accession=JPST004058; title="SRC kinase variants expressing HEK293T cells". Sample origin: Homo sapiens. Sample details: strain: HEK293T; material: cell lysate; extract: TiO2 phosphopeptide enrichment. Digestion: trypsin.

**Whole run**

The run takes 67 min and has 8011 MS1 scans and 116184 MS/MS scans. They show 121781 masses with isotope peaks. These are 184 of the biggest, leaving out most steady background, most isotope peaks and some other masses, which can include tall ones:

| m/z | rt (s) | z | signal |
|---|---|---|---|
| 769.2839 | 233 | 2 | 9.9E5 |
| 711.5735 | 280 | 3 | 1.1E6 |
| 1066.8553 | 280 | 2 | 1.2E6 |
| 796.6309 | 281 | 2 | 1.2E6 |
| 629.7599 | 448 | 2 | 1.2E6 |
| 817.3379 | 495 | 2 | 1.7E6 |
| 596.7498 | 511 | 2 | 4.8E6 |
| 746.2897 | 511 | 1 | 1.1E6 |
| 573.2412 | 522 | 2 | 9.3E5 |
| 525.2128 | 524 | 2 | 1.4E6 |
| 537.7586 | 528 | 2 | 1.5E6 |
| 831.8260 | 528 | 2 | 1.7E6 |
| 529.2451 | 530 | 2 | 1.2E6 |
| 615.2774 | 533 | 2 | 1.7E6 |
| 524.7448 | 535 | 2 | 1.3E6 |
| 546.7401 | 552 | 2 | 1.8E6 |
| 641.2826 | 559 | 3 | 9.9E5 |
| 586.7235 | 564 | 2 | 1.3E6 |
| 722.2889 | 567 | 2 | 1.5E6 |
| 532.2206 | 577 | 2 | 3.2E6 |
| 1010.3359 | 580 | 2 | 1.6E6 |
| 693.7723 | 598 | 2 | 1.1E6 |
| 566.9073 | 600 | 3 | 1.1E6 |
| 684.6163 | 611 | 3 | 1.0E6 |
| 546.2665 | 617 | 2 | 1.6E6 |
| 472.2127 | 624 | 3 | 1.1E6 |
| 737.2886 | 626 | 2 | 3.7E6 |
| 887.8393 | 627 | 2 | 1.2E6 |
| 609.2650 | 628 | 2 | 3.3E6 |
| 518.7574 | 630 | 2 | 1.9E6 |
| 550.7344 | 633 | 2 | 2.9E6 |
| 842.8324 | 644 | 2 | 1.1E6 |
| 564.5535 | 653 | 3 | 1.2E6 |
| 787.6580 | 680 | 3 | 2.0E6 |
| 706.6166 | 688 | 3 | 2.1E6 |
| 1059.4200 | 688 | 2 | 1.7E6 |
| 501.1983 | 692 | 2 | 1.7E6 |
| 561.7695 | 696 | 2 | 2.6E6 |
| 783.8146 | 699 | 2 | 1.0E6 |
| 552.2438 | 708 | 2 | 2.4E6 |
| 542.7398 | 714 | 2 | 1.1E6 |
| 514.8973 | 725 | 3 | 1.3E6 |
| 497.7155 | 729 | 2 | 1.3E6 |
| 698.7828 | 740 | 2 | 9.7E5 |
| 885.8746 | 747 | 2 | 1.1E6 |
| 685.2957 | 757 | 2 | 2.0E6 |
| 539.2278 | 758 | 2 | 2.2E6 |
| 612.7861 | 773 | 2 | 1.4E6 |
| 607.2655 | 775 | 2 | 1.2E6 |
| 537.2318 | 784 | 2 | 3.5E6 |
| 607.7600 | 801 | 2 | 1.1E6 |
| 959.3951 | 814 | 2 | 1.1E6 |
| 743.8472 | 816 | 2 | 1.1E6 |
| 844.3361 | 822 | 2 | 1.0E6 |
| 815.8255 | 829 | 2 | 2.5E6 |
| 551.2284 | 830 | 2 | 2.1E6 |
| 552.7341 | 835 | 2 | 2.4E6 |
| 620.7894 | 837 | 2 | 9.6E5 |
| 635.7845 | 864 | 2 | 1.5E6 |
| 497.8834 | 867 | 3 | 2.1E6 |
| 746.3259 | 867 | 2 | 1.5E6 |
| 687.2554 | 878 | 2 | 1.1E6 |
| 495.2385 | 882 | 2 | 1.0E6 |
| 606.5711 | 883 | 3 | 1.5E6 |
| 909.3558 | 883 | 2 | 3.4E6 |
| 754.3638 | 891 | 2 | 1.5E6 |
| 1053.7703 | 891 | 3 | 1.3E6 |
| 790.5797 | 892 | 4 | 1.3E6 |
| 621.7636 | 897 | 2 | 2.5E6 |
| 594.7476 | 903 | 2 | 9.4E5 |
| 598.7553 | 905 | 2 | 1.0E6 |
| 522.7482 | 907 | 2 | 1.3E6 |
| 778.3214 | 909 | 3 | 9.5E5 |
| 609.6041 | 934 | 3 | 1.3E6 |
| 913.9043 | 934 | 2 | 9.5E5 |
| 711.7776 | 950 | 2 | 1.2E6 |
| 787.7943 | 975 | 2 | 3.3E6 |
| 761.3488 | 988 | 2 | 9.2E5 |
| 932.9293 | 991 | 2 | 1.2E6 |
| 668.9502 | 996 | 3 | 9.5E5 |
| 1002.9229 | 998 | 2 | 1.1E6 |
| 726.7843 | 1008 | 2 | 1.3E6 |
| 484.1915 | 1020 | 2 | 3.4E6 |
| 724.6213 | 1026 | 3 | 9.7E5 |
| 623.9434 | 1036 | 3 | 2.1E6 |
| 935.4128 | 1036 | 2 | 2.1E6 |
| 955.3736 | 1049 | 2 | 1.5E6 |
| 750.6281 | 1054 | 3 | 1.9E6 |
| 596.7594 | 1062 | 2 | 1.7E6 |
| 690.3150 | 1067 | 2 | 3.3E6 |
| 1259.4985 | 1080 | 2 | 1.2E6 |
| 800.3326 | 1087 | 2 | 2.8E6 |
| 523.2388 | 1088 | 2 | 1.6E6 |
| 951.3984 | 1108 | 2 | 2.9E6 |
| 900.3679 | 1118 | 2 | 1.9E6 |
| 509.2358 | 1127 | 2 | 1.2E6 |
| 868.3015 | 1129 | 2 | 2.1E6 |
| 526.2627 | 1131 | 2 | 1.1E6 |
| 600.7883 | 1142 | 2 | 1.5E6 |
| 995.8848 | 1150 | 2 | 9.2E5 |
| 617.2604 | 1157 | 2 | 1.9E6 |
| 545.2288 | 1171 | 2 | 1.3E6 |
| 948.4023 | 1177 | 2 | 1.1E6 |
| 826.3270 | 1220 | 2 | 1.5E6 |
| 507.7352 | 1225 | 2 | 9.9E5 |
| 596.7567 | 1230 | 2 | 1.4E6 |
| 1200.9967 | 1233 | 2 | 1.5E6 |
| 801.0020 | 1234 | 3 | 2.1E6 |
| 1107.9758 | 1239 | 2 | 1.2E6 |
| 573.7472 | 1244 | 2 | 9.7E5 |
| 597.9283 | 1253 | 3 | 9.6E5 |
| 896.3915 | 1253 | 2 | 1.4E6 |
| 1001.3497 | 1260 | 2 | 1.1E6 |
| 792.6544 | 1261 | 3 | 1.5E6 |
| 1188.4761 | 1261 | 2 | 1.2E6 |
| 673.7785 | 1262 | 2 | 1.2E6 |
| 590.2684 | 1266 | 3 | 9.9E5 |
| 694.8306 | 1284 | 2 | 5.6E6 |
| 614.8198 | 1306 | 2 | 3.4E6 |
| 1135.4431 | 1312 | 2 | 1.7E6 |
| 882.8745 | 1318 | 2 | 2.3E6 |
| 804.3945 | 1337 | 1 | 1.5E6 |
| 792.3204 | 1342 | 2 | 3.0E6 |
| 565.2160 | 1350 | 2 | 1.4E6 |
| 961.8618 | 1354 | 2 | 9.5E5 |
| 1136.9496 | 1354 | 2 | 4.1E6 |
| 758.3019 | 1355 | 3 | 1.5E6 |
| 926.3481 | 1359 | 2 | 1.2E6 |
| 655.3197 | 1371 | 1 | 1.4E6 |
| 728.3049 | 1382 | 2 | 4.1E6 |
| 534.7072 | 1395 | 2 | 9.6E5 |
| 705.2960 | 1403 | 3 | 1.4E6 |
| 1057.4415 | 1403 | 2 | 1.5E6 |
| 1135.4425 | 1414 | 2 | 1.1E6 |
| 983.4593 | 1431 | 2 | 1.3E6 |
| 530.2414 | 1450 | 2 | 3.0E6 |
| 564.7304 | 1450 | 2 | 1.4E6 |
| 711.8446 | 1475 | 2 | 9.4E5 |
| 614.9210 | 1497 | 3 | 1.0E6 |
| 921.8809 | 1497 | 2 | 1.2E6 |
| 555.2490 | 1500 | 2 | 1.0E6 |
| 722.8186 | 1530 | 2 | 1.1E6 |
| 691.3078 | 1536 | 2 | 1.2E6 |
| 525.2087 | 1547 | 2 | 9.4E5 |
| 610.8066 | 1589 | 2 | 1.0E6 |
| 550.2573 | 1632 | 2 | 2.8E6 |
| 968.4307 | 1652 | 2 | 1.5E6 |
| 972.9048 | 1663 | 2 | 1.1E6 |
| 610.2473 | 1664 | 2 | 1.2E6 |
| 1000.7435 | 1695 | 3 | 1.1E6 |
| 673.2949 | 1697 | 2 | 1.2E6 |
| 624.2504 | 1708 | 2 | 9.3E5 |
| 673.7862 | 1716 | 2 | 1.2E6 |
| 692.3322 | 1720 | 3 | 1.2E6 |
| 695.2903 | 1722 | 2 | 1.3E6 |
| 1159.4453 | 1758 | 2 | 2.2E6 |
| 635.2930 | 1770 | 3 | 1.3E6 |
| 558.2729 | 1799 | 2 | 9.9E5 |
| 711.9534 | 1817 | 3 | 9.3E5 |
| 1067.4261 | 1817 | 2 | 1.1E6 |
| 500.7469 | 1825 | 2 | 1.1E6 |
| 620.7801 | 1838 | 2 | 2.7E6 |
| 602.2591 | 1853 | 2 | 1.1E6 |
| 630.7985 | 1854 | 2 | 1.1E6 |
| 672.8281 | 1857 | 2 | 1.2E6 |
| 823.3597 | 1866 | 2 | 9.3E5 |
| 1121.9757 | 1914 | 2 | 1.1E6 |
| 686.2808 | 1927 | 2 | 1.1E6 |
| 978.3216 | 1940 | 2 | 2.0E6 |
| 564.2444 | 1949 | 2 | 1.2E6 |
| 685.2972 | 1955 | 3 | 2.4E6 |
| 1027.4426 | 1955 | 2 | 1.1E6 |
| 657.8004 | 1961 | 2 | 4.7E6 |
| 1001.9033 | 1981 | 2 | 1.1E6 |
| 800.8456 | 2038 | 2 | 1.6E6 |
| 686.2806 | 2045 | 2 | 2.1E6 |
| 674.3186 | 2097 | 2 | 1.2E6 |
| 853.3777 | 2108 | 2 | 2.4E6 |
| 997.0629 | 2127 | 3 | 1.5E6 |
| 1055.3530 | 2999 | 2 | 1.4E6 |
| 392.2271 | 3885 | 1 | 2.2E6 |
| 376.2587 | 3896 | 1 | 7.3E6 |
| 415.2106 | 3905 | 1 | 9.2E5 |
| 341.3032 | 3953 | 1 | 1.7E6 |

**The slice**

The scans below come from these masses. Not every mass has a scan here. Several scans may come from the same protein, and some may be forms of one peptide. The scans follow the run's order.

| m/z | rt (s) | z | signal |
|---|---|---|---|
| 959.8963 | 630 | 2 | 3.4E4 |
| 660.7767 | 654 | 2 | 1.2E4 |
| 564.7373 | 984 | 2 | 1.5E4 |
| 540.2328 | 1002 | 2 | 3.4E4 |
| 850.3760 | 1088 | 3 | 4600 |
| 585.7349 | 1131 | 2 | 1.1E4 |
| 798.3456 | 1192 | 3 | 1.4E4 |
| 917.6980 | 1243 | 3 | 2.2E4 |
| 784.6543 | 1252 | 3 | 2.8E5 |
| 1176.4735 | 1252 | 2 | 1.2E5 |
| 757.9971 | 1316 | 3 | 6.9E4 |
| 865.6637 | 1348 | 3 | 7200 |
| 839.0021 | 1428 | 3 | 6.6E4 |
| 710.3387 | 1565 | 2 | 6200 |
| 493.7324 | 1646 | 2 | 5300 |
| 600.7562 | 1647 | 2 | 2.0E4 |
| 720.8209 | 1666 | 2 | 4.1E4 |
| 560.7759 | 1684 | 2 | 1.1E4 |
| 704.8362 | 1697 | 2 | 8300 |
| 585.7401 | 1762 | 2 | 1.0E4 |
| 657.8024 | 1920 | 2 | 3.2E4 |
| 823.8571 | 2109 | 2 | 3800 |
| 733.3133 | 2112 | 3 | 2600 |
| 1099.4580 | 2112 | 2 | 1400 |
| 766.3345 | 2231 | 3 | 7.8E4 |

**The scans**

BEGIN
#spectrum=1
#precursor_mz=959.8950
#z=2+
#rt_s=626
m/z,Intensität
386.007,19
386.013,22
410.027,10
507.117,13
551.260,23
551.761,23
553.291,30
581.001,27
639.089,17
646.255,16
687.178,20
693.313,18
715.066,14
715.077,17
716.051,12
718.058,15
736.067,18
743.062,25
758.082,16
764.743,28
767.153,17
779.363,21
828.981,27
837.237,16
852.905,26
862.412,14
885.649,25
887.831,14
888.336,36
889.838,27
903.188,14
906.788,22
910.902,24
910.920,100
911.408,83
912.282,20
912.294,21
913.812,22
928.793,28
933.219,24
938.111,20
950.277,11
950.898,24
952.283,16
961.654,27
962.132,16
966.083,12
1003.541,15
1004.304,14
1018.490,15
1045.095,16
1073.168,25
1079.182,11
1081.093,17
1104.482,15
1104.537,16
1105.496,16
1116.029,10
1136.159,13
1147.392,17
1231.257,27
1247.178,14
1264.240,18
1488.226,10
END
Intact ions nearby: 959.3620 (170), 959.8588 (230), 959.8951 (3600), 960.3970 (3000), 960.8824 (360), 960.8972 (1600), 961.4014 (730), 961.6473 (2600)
Call: not identified

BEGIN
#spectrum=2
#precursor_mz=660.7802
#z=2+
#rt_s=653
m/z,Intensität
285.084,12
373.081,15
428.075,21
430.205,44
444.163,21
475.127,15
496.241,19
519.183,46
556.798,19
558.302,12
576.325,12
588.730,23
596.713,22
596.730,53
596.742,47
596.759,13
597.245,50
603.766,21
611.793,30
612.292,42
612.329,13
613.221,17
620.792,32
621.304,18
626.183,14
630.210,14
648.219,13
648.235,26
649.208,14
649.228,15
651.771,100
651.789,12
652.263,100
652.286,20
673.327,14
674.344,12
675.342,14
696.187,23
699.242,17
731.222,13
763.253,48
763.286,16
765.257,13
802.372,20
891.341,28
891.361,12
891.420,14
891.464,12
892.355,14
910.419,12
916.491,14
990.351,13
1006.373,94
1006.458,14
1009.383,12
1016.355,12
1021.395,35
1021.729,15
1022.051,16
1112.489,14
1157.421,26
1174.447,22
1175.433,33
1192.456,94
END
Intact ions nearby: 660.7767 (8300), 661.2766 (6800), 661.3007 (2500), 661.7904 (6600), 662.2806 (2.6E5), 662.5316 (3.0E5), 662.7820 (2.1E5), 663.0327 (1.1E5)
Call: KWDKDEY(+79.97)EK, 0.99
Annotated peaks:
  519.183 y3
  648.235 y4
  763.253 y5
  891.341 y6
  1006.373 y7
  1192.456 y8
  596.730 y8^2+
  430.205 b3
  558.302 b4
  673.327 b5
  802.372 b6
  1174.447 b8
  630.210 y4-H2O
  1175.433 y8-NH3
  1157.421 b8-NH3
  611.793 p-H3PO4^2+
  651.771 p-H2O^2+
  652.263 p-NH3^2+
  373.081 internal EY(+79.97)
  612.292 p-H3PO4^2+ 13C

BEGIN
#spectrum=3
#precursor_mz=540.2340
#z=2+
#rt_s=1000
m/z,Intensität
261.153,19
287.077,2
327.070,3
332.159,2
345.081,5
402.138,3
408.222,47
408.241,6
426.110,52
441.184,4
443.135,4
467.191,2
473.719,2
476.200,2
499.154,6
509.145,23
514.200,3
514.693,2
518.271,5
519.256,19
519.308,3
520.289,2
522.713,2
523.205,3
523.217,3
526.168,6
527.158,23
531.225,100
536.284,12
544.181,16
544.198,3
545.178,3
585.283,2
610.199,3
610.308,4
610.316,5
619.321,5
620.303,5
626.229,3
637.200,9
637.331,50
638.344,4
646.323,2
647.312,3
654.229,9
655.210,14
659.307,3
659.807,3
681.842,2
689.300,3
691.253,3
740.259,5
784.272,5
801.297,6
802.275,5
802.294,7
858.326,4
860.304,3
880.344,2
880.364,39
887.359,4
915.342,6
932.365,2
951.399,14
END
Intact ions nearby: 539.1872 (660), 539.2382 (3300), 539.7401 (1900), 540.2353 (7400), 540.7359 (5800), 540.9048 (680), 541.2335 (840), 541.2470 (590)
Call: QAY(+79.97)TQFGGK, 0.99
Annotated peaks:
  261.153 y3
  408.222 y4
  536.284 y5
  637.331 y6
  880.364 y7
  951.399 y8
  476.200 y8^2+
  443.135 b3
  544.181 b4
  519.256 y5-NH3
  619.321 y6-H2O
  620.303 y6-NH3
  467.191 y8-H2O^2+
  426.110 b3-NH3
  526.168 b4-H2O
  527.158 b4-NH3
  654.229 b5-H2O
  655.210 b5-NH3
  801.297 b6-H2O
  802.275 b6-NH3
  858.326 b7-H2O
  915.342 b8-H2O
  531.225 p-H2O^2+

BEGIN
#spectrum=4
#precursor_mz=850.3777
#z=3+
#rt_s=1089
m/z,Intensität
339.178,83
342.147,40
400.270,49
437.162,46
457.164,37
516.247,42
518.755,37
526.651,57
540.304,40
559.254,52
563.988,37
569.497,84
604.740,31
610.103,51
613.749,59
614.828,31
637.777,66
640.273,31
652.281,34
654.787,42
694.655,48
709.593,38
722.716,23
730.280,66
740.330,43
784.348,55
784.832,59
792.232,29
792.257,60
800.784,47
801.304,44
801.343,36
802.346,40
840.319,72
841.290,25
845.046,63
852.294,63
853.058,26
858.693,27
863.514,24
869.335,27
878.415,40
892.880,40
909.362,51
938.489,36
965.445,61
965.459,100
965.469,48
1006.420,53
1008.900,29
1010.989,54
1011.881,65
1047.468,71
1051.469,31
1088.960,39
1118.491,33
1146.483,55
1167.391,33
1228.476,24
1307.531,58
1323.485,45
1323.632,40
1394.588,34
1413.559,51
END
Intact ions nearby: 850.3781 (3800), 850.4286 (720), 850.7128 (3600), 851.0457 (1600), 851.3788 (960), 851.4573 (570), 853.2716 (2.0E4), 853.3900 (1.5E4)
Call: RTGGPAY(+79.97)GPSSDVSTASETESEKR, 0.55; alternatively anything else, 0.45
Annotated peaks:
  878.415 y7
  965.459 y8
  518.755 y9^2+
  1323.632 y12
  1146.483 y22^2+
  613.749 b12^2+
  1006.420 b10-H2O
  604.740 b12-H2O^2+
  1307.531 b13-H2O
  1394.588 b14-H2O

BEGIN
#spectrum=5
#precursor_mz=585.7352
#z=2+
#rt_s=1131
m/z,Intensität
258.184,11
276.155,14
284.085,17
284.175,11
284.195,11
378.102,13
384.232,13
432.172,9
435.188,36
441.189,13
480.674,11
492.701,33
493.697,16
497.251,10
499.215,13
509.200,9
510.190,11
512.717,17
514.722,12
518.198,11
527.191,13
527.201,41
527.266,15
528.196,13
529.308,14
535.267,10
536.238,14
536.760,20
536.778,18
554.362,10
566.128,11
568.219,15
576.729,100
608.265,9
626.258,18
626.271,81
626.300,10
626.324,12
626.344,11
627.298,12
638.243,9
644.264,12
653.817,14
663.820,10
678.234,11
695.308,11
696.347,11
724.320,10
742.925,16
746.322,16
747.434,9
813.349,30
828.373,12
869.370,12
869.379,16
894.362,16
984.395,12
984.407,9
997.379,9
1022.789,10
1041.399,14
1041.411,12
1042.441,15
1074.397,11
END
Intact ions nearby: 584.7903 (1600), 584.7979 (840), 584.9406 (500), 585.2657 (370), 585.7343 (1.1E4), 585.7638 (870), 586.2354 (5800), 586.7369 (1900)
Call: EGDGWVY(+79.97)HK, 0.99
Annotated peaks:
  284.175 y2
  527.201 y3
  626.271 y4
  869.370 y6
  435.188 y6^2+
  984.395 y7
  492.701 y7^2+
  1041.411 y8
  644.264 b6
  284.085 b3-H2O
  527.191 b5-H2O
  626.258 b6-H2O
  576.729 p-H2O^2+

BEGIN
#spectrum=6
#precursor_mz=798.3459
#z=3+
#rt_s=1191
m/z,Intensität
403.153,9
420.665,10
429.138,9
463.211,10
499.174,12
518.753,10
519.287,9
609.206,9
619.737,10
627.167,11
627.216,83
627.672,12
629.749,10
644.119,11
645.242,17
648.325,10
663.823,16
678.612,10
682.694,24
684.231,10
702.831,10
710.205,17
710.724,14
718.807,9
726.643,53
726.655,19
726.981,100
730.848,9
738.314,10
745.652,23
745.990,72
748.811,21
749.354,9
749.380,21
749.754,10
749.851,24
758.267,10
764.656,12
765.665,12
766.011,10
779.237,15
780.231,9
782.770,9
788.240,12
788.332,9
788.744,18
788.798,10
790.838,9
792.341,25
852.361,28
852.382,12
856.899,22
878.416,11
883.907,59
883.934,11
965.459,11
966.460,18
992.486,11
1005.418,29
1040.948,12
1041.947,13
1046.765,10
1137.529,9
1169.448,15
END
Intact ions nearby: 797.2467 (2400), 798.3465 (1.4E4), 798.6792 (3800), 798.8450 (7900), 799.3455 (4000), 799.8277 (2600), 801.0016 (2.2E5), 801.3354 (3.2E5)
Call: TGGPAY(+79.97)GPSSDVSTASETESEKR, 0.99
Annotated peaks:
  519.287 y4
  648.325 y5
  749.380 y6
  878.416 y7
  965.459 y8
  518.753 y9^2+
  1137.529 y10
  883.907 y17^2+
  1005.418 y18^2+
  1040.948 y19^2+
  726.643 y20^3+
  745.652 y21^3+
  764.656 y22^3+
  627.216 b6
  684.231 b7
  1169.448 b12
  609.206 b6-H2O
  792.341 p-H2O^3+
  726.981 y20^3+ 13C

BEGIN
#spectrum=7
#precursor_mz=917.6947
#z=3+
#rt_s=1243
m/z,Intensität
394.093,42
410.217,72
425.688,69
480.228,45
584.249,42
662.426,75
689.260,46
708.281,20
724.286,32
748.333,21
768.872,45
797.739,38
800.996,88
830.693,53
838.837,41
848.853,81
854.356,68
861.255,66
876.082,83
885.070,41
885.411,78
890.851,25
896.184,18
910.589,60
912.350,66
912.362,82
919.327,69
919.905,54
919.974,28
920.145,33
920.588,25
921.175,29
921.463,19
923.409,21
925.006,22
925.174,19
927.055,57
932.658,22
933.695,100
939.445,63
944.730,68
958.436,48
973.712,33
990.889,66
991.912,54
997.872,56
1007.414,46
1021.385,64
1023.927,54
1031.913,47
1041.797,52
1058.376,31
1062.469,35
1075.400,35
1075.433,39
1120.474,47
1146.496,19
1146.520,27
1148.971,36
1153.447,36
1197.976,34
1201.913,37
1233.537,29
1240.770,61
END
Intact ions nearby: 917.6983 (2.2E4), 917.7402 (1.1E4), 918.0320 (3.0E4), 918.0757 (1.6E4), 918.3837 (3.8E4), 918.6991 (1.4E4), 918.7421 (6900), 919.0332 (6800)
Call: Y(+79.97)RTTSSANNPNLMY(+79.97)QDEC(+57.02)DRR, 0.35; alternatively YRTTS(+79.97)SANNPNLMY(+79.97)QDEC(+57.02)DRR, 0.15; alternatively anything else, 0.50
Annotated peaks (first sequence):
  838.837 y12^2+
  1031.913 y16^2+
  689.260 b5
  1075.433 b9
  724.286 y10-H2O^2+
  1058.376 b9-NH3
  1201.913 b19-H2O^2+

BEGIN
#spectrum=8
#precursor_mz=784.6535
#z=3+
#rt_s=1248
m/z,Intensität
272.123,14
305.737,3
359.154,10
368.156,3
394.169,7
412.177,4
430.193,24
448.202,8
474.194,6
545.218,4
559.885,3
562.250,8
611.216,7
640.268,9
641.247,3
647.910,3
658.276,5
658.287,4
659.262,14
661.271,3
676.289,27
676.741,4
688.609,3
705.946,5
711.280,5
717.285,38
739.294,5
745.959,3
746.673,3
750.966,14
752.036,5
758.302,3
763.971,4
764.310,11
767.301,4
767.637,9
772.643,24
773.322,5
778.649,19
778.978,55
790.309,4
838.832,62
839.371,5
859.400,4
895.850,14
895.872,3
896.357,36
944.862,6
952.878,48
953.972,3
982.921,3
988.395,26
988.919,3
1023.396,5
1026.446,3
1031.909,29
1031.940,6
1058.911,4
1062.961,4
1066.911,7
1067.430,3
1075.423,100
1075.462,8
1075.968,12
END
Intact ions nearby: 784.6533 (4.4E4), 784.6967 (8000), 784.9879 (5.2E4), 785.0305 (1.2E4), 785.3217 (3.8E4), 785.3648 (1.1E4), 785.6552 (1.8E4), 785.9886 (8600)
Call: TTSSANNPNLMY(+79.97)QDEC(+57.02)DRR, 0.99
Annotated peaks:
  611.216 y8^2+
  676.741 y9^2+
  790.309 y11^2+
  838.832 y12^2+
  895.850 y13^2+
  952.878 y14^2+
  988.395 y15^2+
  1031.909 y16^2+
  1075.423 y17^2+
  717.285 y17^3+
  750.966 y18^3+
  448.202 b5
  562.250 b6
  676.289 b7
  1023.396 y16-NH3^2+
  1066.911 y17-NH3^2+
  272.123 b3-H2O
  359.154 b4-H2O
  430.193 b5-H2O
  545.218 b6-NH3
  658.276 b7-H2O
  659.262 b7-NH3
  778.649 p-H2O^3+
  778.978 p-NH3^3+

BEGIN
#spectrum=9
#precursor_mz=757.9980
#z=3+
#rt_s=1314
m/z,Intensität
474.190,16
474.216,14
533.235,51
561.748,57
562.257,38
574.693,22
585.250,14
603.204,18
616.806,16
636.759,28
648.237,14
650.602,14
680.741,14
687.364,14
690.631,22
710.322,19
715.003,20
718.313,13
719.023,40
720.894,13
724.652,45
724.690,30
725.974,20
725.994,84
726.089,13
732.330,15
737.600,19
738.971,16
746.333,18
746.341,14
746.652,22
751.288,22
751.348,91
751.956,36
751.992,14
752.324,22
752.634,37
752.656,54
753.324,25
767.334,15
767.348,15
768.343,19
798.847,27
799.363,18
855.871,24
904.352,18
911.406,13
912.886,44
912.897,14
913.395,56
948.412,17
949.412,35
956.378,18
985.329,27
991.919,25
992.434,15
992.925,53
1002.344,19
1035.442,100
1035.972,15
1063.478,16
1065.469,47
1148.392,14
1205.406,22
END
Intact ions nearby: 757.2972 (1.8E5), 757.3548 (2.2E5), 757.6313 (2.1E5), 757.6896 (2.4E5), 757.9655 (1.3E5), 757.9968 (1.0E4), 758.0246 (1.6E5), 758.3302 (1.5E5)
Relative to scan 8, this peptide measures about 79.97 Da lighter. Shifted by that mass, divided by the ion's charge: that scan's y9^2+ to 636.759, y12^2+ to 798.847, y13^2+ to 855.871, y14^2+ to 912.886, y15^2+ to 948.412.
Call: TTSSANNPNLMYQDEC(+57.02)DRR, 0.90
Annotated peaks:
  636.759 y9^2+
  798.847 y12^2+
  855.871 y13^2+
  912.886 y14^2+
  948.412 y15^2+
  991.919 y16^2+
  1035.442 y17^2+
  690.631 y17^3+
  751.992 p-H2O^3+
  752.324 p-NH3^3+
  752.656 p-NH3^3+ 13C
  913.395 y14^2+ 13C

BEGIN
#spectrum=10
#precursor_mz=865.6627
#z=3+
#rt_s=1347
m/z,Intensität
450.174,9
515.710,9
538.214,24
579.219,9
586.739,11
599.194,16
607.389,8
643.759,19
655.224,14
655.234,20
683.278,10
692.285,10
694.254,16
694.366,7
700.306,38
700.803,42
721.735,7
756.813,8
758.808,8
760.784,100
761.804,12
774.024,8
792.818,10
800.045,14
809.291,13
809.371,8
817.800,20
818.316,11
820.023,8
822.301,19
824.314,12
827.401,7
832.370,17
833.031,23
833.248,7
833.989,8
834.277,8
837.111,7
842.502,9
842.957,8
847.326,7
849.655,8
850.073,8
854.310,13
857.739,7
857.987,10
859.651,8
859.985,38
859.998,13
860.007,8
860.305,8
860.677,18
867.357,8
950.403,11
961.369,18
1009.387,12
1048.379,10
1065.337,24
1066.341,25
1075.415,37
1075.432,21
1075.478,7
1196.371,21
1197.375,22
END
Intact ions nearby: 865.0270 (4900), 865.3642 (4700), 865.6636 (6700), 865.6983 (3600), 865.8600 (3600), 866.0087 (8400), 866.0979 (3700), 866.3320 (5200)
Call: Y(+79.97)RTTSSANNPNLMY(+79.97)QDEC(+57.02)DR, 0.95
Annotated peaks:
  450.174 y3
  579.219 y4
  694.254 y5
  822.301 y6
  1065.337 y7
  1196.371 y8
  655.234 y9^2+
  760.784 y11^2+
  817.800 y12^2+
  847.326 b7
  961.369 b8
  1075.415 b9
  538.214 b9^2+
  586.739 b10^2+
  643.759 b11^2+
  700.306 b12^2+
  809.291 y12-NH3^2+
  756.813 b13-H2O^2+
  859.651 p-H2O^3+
  859.985 p-NH3^3+
  700.803 b12^2+ 13C
  1066.341 y7 13C
  1197.375 y8 13C

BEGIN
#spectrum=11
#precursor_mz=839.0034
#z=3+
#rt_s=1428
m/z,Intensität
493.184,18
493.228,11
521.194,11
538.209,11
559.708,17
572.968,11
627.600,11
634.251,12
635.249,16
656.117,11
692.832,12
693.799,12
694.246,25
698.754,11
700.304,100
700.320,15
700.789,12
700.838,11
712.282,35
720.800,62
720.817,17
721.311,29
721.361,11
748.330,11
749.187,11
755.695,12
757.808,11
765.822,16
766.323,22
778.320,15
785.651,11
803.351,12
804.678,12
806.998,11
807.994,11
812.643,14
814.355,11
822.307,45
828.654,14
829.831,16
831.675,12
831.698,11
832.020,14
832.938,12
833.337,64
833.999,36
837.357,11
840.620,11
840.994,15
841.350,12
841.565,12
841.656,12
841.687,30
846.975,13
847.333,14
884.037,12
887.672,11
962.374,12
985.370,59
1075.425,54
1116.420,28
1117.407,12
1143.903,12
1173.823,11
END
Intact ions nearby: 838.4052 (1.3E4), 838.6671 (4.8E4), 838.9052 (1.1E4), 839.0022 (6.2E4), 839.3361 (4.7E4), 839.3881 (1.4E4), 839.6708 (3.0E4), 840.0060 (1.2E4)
Against scan 10, this peptide measures about 79.98 Da lighter. Shared peaks include scan 10's b7, b9, b9^2+, b12^2+, y5 and y6. Moved by the same mass, divided by the ion's charge: scan 10's y7 to 985.370, y11^2+ to 720.800.
Call: Y(+79.97)RTTSSANNPNLMYQDEC(+57.02)DR, 0.85; alternatively anything else, 0.15
Annotated peaks:
  694.246 y5
  822.307 y6
  985.370 y7
  493.184 y7^2+
  1116.420 y8
  720.800 y11^2+
  847.333 b7
  1075.425 b9
  538.209 b9^2+
  700.304 b12^2+
  765.822 b13^2+
  712.282 y11-NH3^2+
  635.249 b11-NH3^2+
  833.337 p-NH3^3+
  766.323 b13^2+ 13C

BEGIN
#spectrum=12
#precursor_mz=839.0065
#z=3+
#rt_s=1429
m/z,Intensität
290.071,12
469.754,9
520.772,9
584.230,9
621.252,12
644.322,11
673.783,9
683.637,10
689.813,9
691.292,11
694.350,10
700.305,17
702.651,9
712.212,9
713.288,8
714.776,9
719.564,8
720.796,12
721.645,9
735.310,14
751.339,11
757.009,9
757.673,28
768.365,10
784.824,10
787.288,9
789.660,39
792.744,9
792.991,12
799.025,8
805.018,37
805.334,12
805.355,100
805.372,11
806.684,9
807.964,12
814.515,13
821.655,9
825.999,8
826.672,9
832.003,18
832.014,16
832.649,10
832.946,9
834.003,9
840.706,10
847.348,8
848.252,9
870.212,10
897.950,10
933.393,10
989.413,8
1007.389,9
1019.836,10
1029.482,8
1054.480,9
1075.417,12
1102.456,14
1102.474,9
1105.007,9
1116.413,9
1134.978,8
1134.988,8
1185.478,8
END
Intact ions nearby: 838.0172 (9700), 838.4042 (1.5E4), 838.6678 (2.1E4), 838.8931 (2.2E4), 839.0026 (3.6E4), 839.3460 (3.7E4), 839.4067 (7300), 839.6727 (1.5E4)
Call: Y(+79.97)RTTSSANNPNLMYQDEC(+57.02)DR, 0.40; alternatively YRTTS(+79.97)SANNPNLMYQDEC(+57.02)DR, 0.05; alternatively YRTTSS(+79.97)ANNPNLMYQDEC(+57.02)DR, 0.05; alternatively anything else, 0.50
Annotated peaks (first sequence):
  1116.413 y8
  720.796 y11^2+
  847.348 b7
  1075.417 b9
  700.305 b12^2+
  584.230 b4-H2O
  691.292 b12-H2O^2+

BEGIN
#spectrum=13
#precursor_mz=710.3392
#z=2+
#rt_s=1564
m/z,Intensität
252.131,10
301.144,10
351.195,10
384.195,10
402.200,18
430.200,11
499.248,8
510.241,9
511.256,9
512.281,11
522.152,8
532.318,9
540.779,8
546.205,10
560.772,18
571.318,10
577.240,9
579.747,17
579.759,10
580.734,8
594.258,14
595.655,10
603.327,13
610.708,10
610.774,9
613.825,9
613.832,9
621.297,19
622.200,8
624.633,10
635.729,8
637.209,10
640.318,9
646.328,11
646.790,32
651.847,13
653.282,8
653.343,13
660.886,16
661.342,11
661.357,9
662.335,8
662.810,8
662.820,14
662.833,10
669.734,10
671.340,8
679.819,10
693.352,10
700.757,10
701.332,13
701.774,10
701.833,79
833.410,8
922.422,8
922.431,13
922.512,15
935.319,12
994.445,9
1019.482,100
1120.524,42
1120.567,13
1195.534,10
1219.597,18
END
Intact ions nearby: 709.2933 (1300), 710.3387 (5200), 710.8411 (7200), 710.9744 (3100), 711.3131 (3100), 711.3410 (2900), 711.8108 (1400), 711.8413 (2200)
Call: KPAEY(+79.97)GYVSLGR, 0.25; alternatively KPAEYGY(+79.97)VSLGR, 0.25; alternatively KPAEYGYVS(+79.97)LGR, 0.05; alternatively anything else, 0.45
Annotated peaks (first sequence):
  994.445 y8
  661.342 p-H3PO4^2+
  701.332 p-H2O^2+
  701.833 p-NH3^2+

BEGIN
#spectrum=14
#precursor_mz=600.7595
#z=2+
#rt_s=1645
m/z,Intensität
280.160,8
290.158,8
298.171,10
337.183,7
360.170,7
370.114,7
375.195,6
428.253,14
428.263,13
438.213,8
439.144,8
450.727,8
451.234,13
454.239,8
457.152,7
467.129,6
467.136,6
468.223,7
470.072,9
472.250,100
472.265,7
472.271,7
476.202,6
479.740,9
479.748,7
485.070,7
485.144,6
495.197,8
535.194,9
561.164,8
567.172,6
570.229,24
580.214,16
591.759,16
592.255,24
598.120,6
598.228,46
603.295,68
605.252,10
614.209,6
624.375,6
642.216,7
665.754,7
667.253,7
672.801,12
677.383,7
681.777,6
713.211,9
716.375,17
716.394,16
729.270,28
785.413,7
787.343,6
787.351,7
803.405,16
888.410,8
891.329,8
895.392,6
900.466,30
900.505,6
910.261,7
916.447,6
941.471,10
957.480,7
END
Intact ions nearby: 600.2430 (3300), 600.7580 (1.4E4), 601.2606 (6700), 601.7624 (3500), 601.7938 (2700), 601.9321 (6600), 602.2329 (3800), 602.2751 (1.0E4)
Call: Y(+79.97)GPSLMPGGNK, 0.99
Annotated peaks:
  375.195 y4
  472.250 y5
  603.295 y6
  716.375 y7
  803.405 y8
  900.466 y9
  450.727 y9^2+
  957.480 y10
  485.144 b4
  598.228 b5
  729.270 b6
  467.129 b4-H2O
  580.214 b5-H2O
  370.114 a3
  570.229 a5
  591.759 p-H2O^2+
  592.255 p-NH3^2+

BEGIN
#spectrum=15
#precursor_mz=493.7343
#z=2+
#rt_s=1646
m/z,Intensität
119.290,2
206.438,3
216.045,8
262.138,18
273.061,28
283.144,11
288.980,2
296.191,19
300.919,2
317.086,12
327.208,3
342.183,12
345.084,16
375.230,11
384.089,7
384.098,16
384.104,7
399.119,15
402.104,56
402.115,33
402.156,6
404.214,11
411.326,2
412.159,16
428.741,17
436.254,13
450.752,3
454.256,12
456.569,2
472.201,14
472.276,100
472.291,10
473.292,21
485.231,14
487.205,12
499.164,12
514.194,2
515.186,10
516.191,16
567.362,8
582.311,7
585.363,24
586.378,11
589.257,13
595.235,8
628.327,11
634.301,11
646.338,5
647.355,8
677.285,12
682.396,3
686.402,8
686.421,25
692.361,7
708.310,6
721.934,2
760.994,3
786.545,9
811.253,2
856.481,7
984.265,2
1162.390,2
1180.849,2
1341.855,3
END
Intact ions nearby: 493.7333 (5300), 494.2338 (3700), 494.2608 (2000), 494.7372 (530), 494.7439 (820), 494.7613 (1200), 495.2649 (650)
Call: GY(+79.97)TIPLDK, 0.99
Annotated peaks:
  262.138 y2
  375.230 y3
  472.276 y4
  585.363 y5
  686.402 y6
  402.104 b3
  515.186 b4
  454.256 y4-H2O
  384.098 b3-H2O
  273.061 a2

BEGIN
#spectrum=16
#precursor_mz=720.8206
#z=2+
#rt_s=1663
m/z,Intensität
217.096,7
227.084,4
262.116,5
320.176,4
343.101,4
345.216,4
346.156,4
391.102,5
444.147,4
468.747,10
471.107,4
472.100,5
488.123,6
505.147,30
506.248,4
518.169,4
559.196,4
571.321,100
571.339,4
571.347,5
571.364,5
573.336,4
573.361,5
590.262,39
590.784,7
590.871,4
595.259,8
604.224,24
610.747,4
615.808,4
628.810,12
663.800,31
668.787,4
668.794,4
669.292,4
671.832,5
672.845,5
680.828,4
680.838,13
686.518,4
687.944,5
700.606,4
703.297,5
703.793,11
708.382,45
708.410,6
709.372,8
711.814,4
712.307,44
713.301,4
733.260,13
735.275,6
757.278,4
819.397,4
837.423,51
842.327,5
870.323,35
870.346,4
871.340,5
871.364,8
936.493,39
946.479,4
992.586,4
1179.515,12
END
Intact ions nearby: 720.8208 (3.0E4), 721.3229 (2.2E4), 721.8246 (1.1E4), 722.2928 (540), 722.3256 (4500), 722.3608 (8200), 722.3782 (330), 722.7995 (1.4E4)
Call: NFY(+79.97)VEHPEVAR, 0.99
Annotated peaks:
  571.321 y5
  708.382 y6
  837.423 y7
  936.493 y8
  468.747 y8^2+
  1179.515 y9
  590.262 y9^2+
  663.800 y10^2+
  262.116 b2
  505.147 b3
  604.224 b4
  733.260 b5
  870.323 b6
  819.397 y7-H2O
  488.123 b3-NH3
  842.327 a6
  671.832 p-H3PO4^2+
  711.814 p-H2O^2+
  712.307 p-NH3^2+

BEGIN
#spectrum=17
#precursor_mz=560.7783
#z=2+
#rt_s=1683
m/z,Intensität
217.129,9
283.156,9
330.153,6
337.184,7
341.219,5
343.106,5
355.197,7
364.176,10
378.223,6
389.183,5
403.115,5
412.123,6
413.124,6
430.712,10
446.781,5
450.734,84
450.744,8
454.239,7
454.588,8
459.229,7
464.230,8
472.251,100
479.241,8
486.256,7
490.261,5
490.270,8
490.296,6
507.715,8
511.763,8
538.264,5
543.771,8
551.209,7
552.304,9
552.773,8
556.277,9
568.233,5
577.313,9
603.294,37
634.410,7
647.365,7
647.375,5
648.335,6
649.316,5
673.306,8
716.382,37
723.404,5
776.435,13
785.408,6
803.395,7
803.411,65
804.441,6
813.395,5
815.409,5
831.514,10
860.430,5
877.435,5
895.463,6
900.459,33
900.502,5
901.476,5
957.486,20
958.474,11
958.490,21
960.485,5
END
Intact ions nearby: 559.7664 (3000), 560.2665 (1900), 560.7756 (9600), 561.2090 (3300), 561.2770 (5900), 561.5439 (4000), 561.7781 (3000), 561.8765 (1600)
Relative to scan 14, this peptide measures about 79.96 Da lighter. Recurring here: that scan's y5, y6, y7, y8, y9, y9^2+ and y10.
Call: YGPSLMPGGNK, 0.99
Annotated peaks:
  472.251 y5
  603.294 y6
  716.382 y7
  803.411 y8
  900.459 y9
  450.734 y9^2+
  957.486 y10
  479.241 y10^2+
  785.408 y8-H2O
  355.197 internal GPSL
  958.490 y10 13C

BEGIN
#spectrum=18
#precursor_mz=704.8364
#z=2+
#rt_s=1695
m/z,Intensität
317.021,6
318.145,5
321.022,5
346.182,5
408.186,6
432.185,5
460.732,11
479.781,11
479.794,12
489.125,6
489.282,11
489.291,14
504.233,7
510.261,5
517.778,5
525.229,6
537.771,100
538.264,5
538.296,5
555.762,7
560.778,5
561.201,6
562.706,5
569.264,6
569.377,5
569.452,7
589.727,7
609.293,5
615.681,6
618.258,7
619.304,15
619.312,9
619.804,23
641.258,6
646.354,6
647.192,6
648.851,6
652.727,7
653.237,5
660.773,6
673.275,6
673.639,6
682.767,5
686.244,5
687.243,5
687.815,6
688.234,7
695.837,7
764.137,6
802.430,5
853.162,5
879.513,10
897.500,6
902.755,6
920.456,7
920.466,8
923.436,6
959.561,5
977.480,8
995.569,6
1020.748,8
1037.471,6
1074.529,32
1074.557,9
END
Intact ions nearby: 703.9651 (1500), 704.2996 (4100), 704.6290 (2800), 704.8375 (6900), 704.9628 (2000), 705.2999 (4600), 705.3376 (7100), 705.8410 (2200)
Call: GNYPGPSS(+79.97)PVVVR, 0.75; alternatively GNYPGPS(+79.97)SPVVVR, 0.15
Annotated peaks (first sequence):
  569.377 y5
  920.456 y8
  460.732 y8^2+
  977.480 y9
  1074.529 y10
  537.771 y10^2+
  619.304 y11^2+
  432.185 b4
  879.513 y9-H3PO4
  695.837 p-H2O^2+
  318.145 internal YPG

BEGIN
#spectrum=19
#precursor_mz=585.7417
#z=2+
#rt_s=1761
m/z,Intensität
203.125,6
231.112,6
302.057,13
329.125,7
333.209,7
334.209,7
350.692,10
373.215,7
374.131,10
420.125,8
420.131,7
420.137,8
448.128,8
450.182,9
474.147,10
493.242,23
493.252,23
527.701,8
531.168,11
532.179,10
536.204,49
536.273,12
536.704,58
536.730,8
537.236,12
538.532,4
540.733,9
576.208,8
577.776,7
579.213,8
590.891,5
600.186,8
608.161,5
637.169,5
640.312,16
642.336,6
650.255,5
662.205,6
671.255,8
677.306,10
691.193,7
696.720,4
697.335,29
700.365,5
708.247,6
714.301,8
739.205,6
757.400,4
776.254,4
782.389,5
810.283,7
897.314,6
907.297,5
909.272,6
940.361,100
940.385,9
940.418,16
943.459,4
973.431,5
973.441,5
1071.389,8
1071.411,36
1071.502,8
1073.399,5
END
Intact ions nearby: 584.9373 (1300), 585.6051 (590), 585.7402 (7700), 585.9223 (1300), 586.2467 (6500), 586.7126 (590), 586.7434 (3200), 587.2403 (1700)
Call: VMY(+79.97)GFC(+57.02)SVK, 0.99
Annotated peaks:
  333.209 y3
  493.242 y4
  640.312 y5
  697.335 y6
  940.361 y7
  1071.411 y8
  536.204 y8^2+
  231.112 b2
  474.147 b3
  531.168 b4
  527.701 y8-NH3^2+
  907.297 b7-H2O
  203.125 a2
  448.128 internal Y(+79.97)GF
  608.161 internal Y(+79.97)GFC(+57.02)
  536.704 y8^2+ 13C

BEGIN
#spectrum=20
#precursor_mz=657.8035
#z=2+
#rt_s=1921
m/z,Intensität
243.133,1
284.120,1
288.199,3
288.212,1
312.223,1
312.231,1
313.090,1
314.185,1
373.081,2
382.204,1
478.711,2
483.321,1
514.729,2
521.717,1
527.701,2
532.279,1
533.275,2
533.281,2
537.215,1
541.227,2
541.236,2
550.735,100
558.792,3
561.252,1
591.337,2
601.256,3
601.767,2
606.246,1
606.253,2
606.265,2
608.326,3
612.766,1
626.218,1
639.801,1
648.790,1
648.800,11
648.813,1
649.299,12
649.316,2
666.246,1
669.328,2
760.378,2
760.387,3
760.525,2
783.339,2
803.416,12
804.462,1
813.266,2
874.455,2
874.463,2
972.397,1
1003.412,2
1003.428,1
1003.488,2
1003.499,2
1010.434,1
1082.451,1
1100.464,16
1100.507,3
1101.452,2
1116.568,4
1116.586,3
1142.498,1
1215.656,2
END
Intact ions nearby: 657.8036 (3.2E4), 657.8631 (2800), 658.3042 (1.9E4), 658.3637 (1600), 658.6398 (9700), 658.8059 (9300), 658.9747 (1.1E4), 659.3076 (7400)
Call: LTPY(+79.97)EVDELR, 0.99
Annotated peaks:
  288.199 y2
  532.279 y4
  760.387 y6
  1003.412 y7
  1100.464 y8
  550.735 y8^2+
  601.256 y9^2+
  783.339 b6
  1082.451 y8-H2O
  537.215 b4-H2O
  666.246 b5-H2O
  648.800 p-H2O^2+
  649.299 p-NH3^2+
  243.133 internal EL
  373.081 internal Y(+79.97)E
  813.266 internal PY(+79.97)EVDE

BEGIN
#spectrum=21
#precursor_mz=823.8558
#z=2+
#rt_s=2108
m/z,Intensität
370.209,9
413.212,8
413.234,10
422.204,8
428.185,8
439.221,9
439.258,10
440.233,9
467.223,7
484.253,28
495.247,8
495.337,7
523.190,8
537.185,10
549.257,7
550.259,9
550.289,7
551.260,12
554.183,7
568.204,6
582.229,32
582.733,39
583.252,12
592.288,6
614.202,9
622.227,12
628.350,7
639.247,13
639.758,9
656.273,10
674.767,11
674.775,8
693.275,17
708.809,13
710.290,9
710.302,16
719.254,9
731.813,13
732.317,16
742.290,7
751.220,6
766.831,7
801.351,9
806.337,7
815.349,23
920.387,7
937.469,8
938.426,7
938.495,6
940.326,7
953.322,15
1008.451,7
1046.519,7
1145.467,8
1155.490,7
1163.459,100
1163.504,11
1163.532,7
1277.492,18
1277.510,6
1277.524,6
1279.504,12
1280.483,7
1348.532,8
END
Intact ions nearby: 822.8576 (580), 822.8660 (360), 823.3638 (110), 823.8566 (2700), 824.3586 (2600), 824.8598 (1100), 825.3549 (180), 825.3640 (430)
Call: NALANPLY(+79.97)C(+57.02)PDYR, 0.99
Annotated peaks:
  550.259 y4
  710.290 y5
  953.322 y6
  1163.459 y8
  582.229 y8^2+
  1277.510 y9
  639.247 y9^2+
  1348.532 y10
  674.775 y10^2+
  766.831 y12^2+
  370.209 b4
  484.253 b5
  693.275 y5-NH3
  1145.467 y8-H2O
  467.223 b5-NH3
  920.387 b8-NH3
  815.349 p-NH3^2+
  614.202 internal PLY(+79.97)C(+57.02)
  582.733 y8^2+ 13C

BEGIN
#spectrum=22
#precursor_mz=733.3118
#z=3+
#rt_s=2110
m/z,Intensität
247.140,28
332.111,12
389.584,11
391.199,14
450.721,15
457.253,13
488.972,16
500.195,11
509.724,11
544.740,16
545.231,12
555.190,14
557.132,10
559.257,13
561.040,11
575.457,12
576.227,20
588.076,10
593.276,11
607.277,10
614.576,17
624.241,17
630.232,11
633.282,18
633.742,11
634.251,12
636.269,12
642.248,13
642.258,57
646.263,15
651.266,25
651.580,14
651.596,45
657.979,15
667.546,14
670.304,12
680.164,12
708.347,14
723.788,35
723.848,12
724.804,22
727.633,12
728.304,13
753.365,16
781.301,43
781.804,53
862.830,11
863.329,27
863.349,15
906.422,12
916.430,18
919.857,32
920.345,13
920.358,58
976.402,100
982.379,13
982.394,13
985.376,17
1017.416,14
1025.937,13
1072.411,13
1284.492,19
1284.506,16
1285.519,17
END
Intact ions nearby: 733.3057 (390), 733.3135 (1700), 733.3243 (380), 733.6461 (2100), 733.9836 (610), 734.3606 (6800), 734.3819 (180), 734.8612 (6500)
Call: FVINYDYPNSSEDY(+79.97)VHR, 0.98
Annotated peaks:
  985.376 y7
  1072.411 y8
  642.258 y10^2+
  723.788 y11^2+
  781.301 y12^2+
  862.830 y13^2+
  919.857 y14^2+
  976.402 y15^2+
  651.266 y15^3+
  1025.937 y16^2+
  247.140 b2
  636.269 y4-H2O
  633.742 y10-NH3^2+
  1017.416 y16-NH3^2+
  727.633 p-NH3^3+
  332.111 internal SED
  391.199 internal INY
  651.596 y15^3+ 13C
  781.804 y12^2+ 13C
  920.358 y14^2+ 13C

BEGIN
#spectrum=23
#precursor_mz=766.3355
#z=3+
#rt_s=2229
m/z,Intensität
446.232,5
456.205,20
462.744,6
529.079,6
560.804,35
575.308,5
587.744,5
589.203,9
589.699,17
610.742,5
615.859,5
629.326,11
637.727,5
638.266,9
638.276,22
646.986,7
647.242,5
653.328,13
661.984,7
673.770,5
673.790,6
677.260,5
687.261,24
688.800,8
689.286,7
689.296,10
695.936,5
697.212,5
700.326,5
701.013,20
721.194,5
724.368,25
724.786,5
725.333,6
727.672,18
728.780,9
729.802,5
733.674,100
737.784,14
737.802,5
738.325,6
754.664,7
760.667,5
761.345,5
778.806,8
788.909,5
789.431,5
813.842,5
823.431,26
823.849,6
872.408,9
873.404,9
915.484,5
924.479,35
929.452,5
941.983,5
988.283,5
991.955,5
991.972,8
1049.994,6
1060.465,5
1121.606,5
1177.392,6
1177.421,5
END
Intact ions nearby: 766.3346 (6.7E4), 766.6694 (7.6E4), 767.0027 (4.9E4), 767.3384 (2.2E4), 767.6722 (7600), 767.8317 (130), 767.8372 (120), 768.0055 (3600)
Call: TDGS(+79.97)IS(+79.97)GDRQPVTVADYISR, 0.75; alternatively T(+79.97)DGSIS(+79.97)GDRQPVTVADYISR, 0.10
Annotated peaks (first sequence):
  653.328 y5
  724.368 y6
  823.431 y7
  924.479 y8
  462.744 y8^2+
  560.804 y10^2+
  788.909 y14^2+
  872.408 y15^2+
  1177.392 b10
  589.203 b10^2+
  637.727 b11^2+
  687.261 b12^2+
  737.784 b13^2+
  991.972 y18-H3PO4^2+
  456.205 b5-H3PO4
  638.276 b12-H3PO4^2+
  688.800 b13-H3PO4^2+
  728.780 b13-H2O^2+
  738.325 b14-H3PO4^2+
  778.806 b14-NH3^2+
  733.674 p-H3PO4^3+
  689.296 b13-H3PO4^2+ 13C

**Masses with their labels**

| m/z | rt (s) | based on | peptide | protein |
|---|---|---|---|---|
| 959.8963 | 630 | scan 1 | not assigned | - |
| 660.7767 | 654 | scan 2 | KWDKDEY(+79.97)EK | ZMAT2 |
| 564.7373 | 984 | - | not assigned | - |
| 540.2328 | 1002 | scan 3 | QAY(+79.97)TQFGGK | PSMA4 |
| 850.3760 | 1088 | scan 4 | RTGGPAY(+79.97)GPSSDVSTASETESEKR (uncertain) | FXR2, if the peptide is right |
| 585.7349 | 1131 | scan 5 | EGDGWVY(+79.97)HK | OSBPL11 |
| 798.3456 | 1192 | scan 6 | TGGPAY(+79.97)GPSSDVSTASETESEKR | FXR2 |
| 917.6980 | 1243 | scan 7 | Y(+79.97)RTTSSANNPNLMY(+79.97)QDEC(+57.02)DRR (only a guess) | DDX17, if the peptide is right |
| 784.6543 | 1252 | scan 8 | TTSSANNPNLMY(+79.97)QDEC(+57.02)DRR | DDX17 |
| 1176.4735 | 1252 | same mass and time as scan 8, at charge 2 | TTSSANNPNLMY(+79.97)QDEC(+57.02)DRR | DDX17 |
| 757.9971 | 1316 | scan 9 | TTSSANNPNLMYQDEC(+57.02)DRR | DDX17 |
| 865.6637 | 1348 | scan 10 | Y(+79.97)RTTSSANNPNLMY(+79.97)QDEC(+57.02)DR | DDX17 |
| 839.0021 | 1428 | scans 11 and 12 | Y(+79.97)RTTSSANNPNLMYQDEC(+57.02)DR | DDX17 |
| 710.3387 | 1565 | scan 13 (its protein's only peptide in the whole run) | KPAEY(+79.97)GYVSLGR (only a guess) | CEBPB, if the peptide is right (rests on one peptide) |
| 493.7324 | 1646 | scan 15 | GY(+79.97)TIPLDK | SNW1 |
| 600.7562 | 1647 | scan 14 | Y(+79.97)GPSLMPGGNK | PGD |
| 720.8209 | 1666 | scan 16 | NFY(+79.97)VEHPEVAR | DDX17 |
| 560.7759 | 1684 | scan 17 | YGPSLMPGGNK | PGD |
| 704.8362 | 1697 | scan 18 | GNYPGPSS(+79.97)PVVVR (site uncertain) | MYO9A |
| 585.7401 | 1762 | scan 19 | VMY(+79.97)GFC(+57.02)SVK | DBN1 |
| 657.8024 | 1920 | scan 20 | LTPY(+79.97)EVDELR | DDX17 |
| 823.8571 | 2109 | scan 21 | NALANPLY(+79.97)C(+57.02)PDYR | UQCRC2 |
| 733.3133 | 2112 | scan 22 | FVINYDYPNSSEDY(+79.97)VHR | DDX17 |
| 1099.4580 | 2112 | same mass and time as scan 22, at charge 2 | FVINYDYPNSSEDY(+79.97)VHR | DDX17 |
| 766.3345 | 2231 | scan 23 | TDGS(+79.97)IS(+79.97)GDRQPVTVADYISR (site uncertain) | FXR2 |

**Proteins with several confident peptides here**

- Scans 6 and 23: 2 peptides of RNA-binding protein FXR2 (FXR2, P51116). These scans cover residues 438-460 and 598-617 of its 673 residues. Scan 4 may belong here too.
- Scans 8, 9, 10, 11, 16, 20 and 22: 5 peptides of Probable ATP-dependent RNA helicase DDX17 (DDX17, Q92841). These scans cover residues 133-153, 489-505 and 567-587 of its 729 residues. Scans 7 and 12 may belong here too.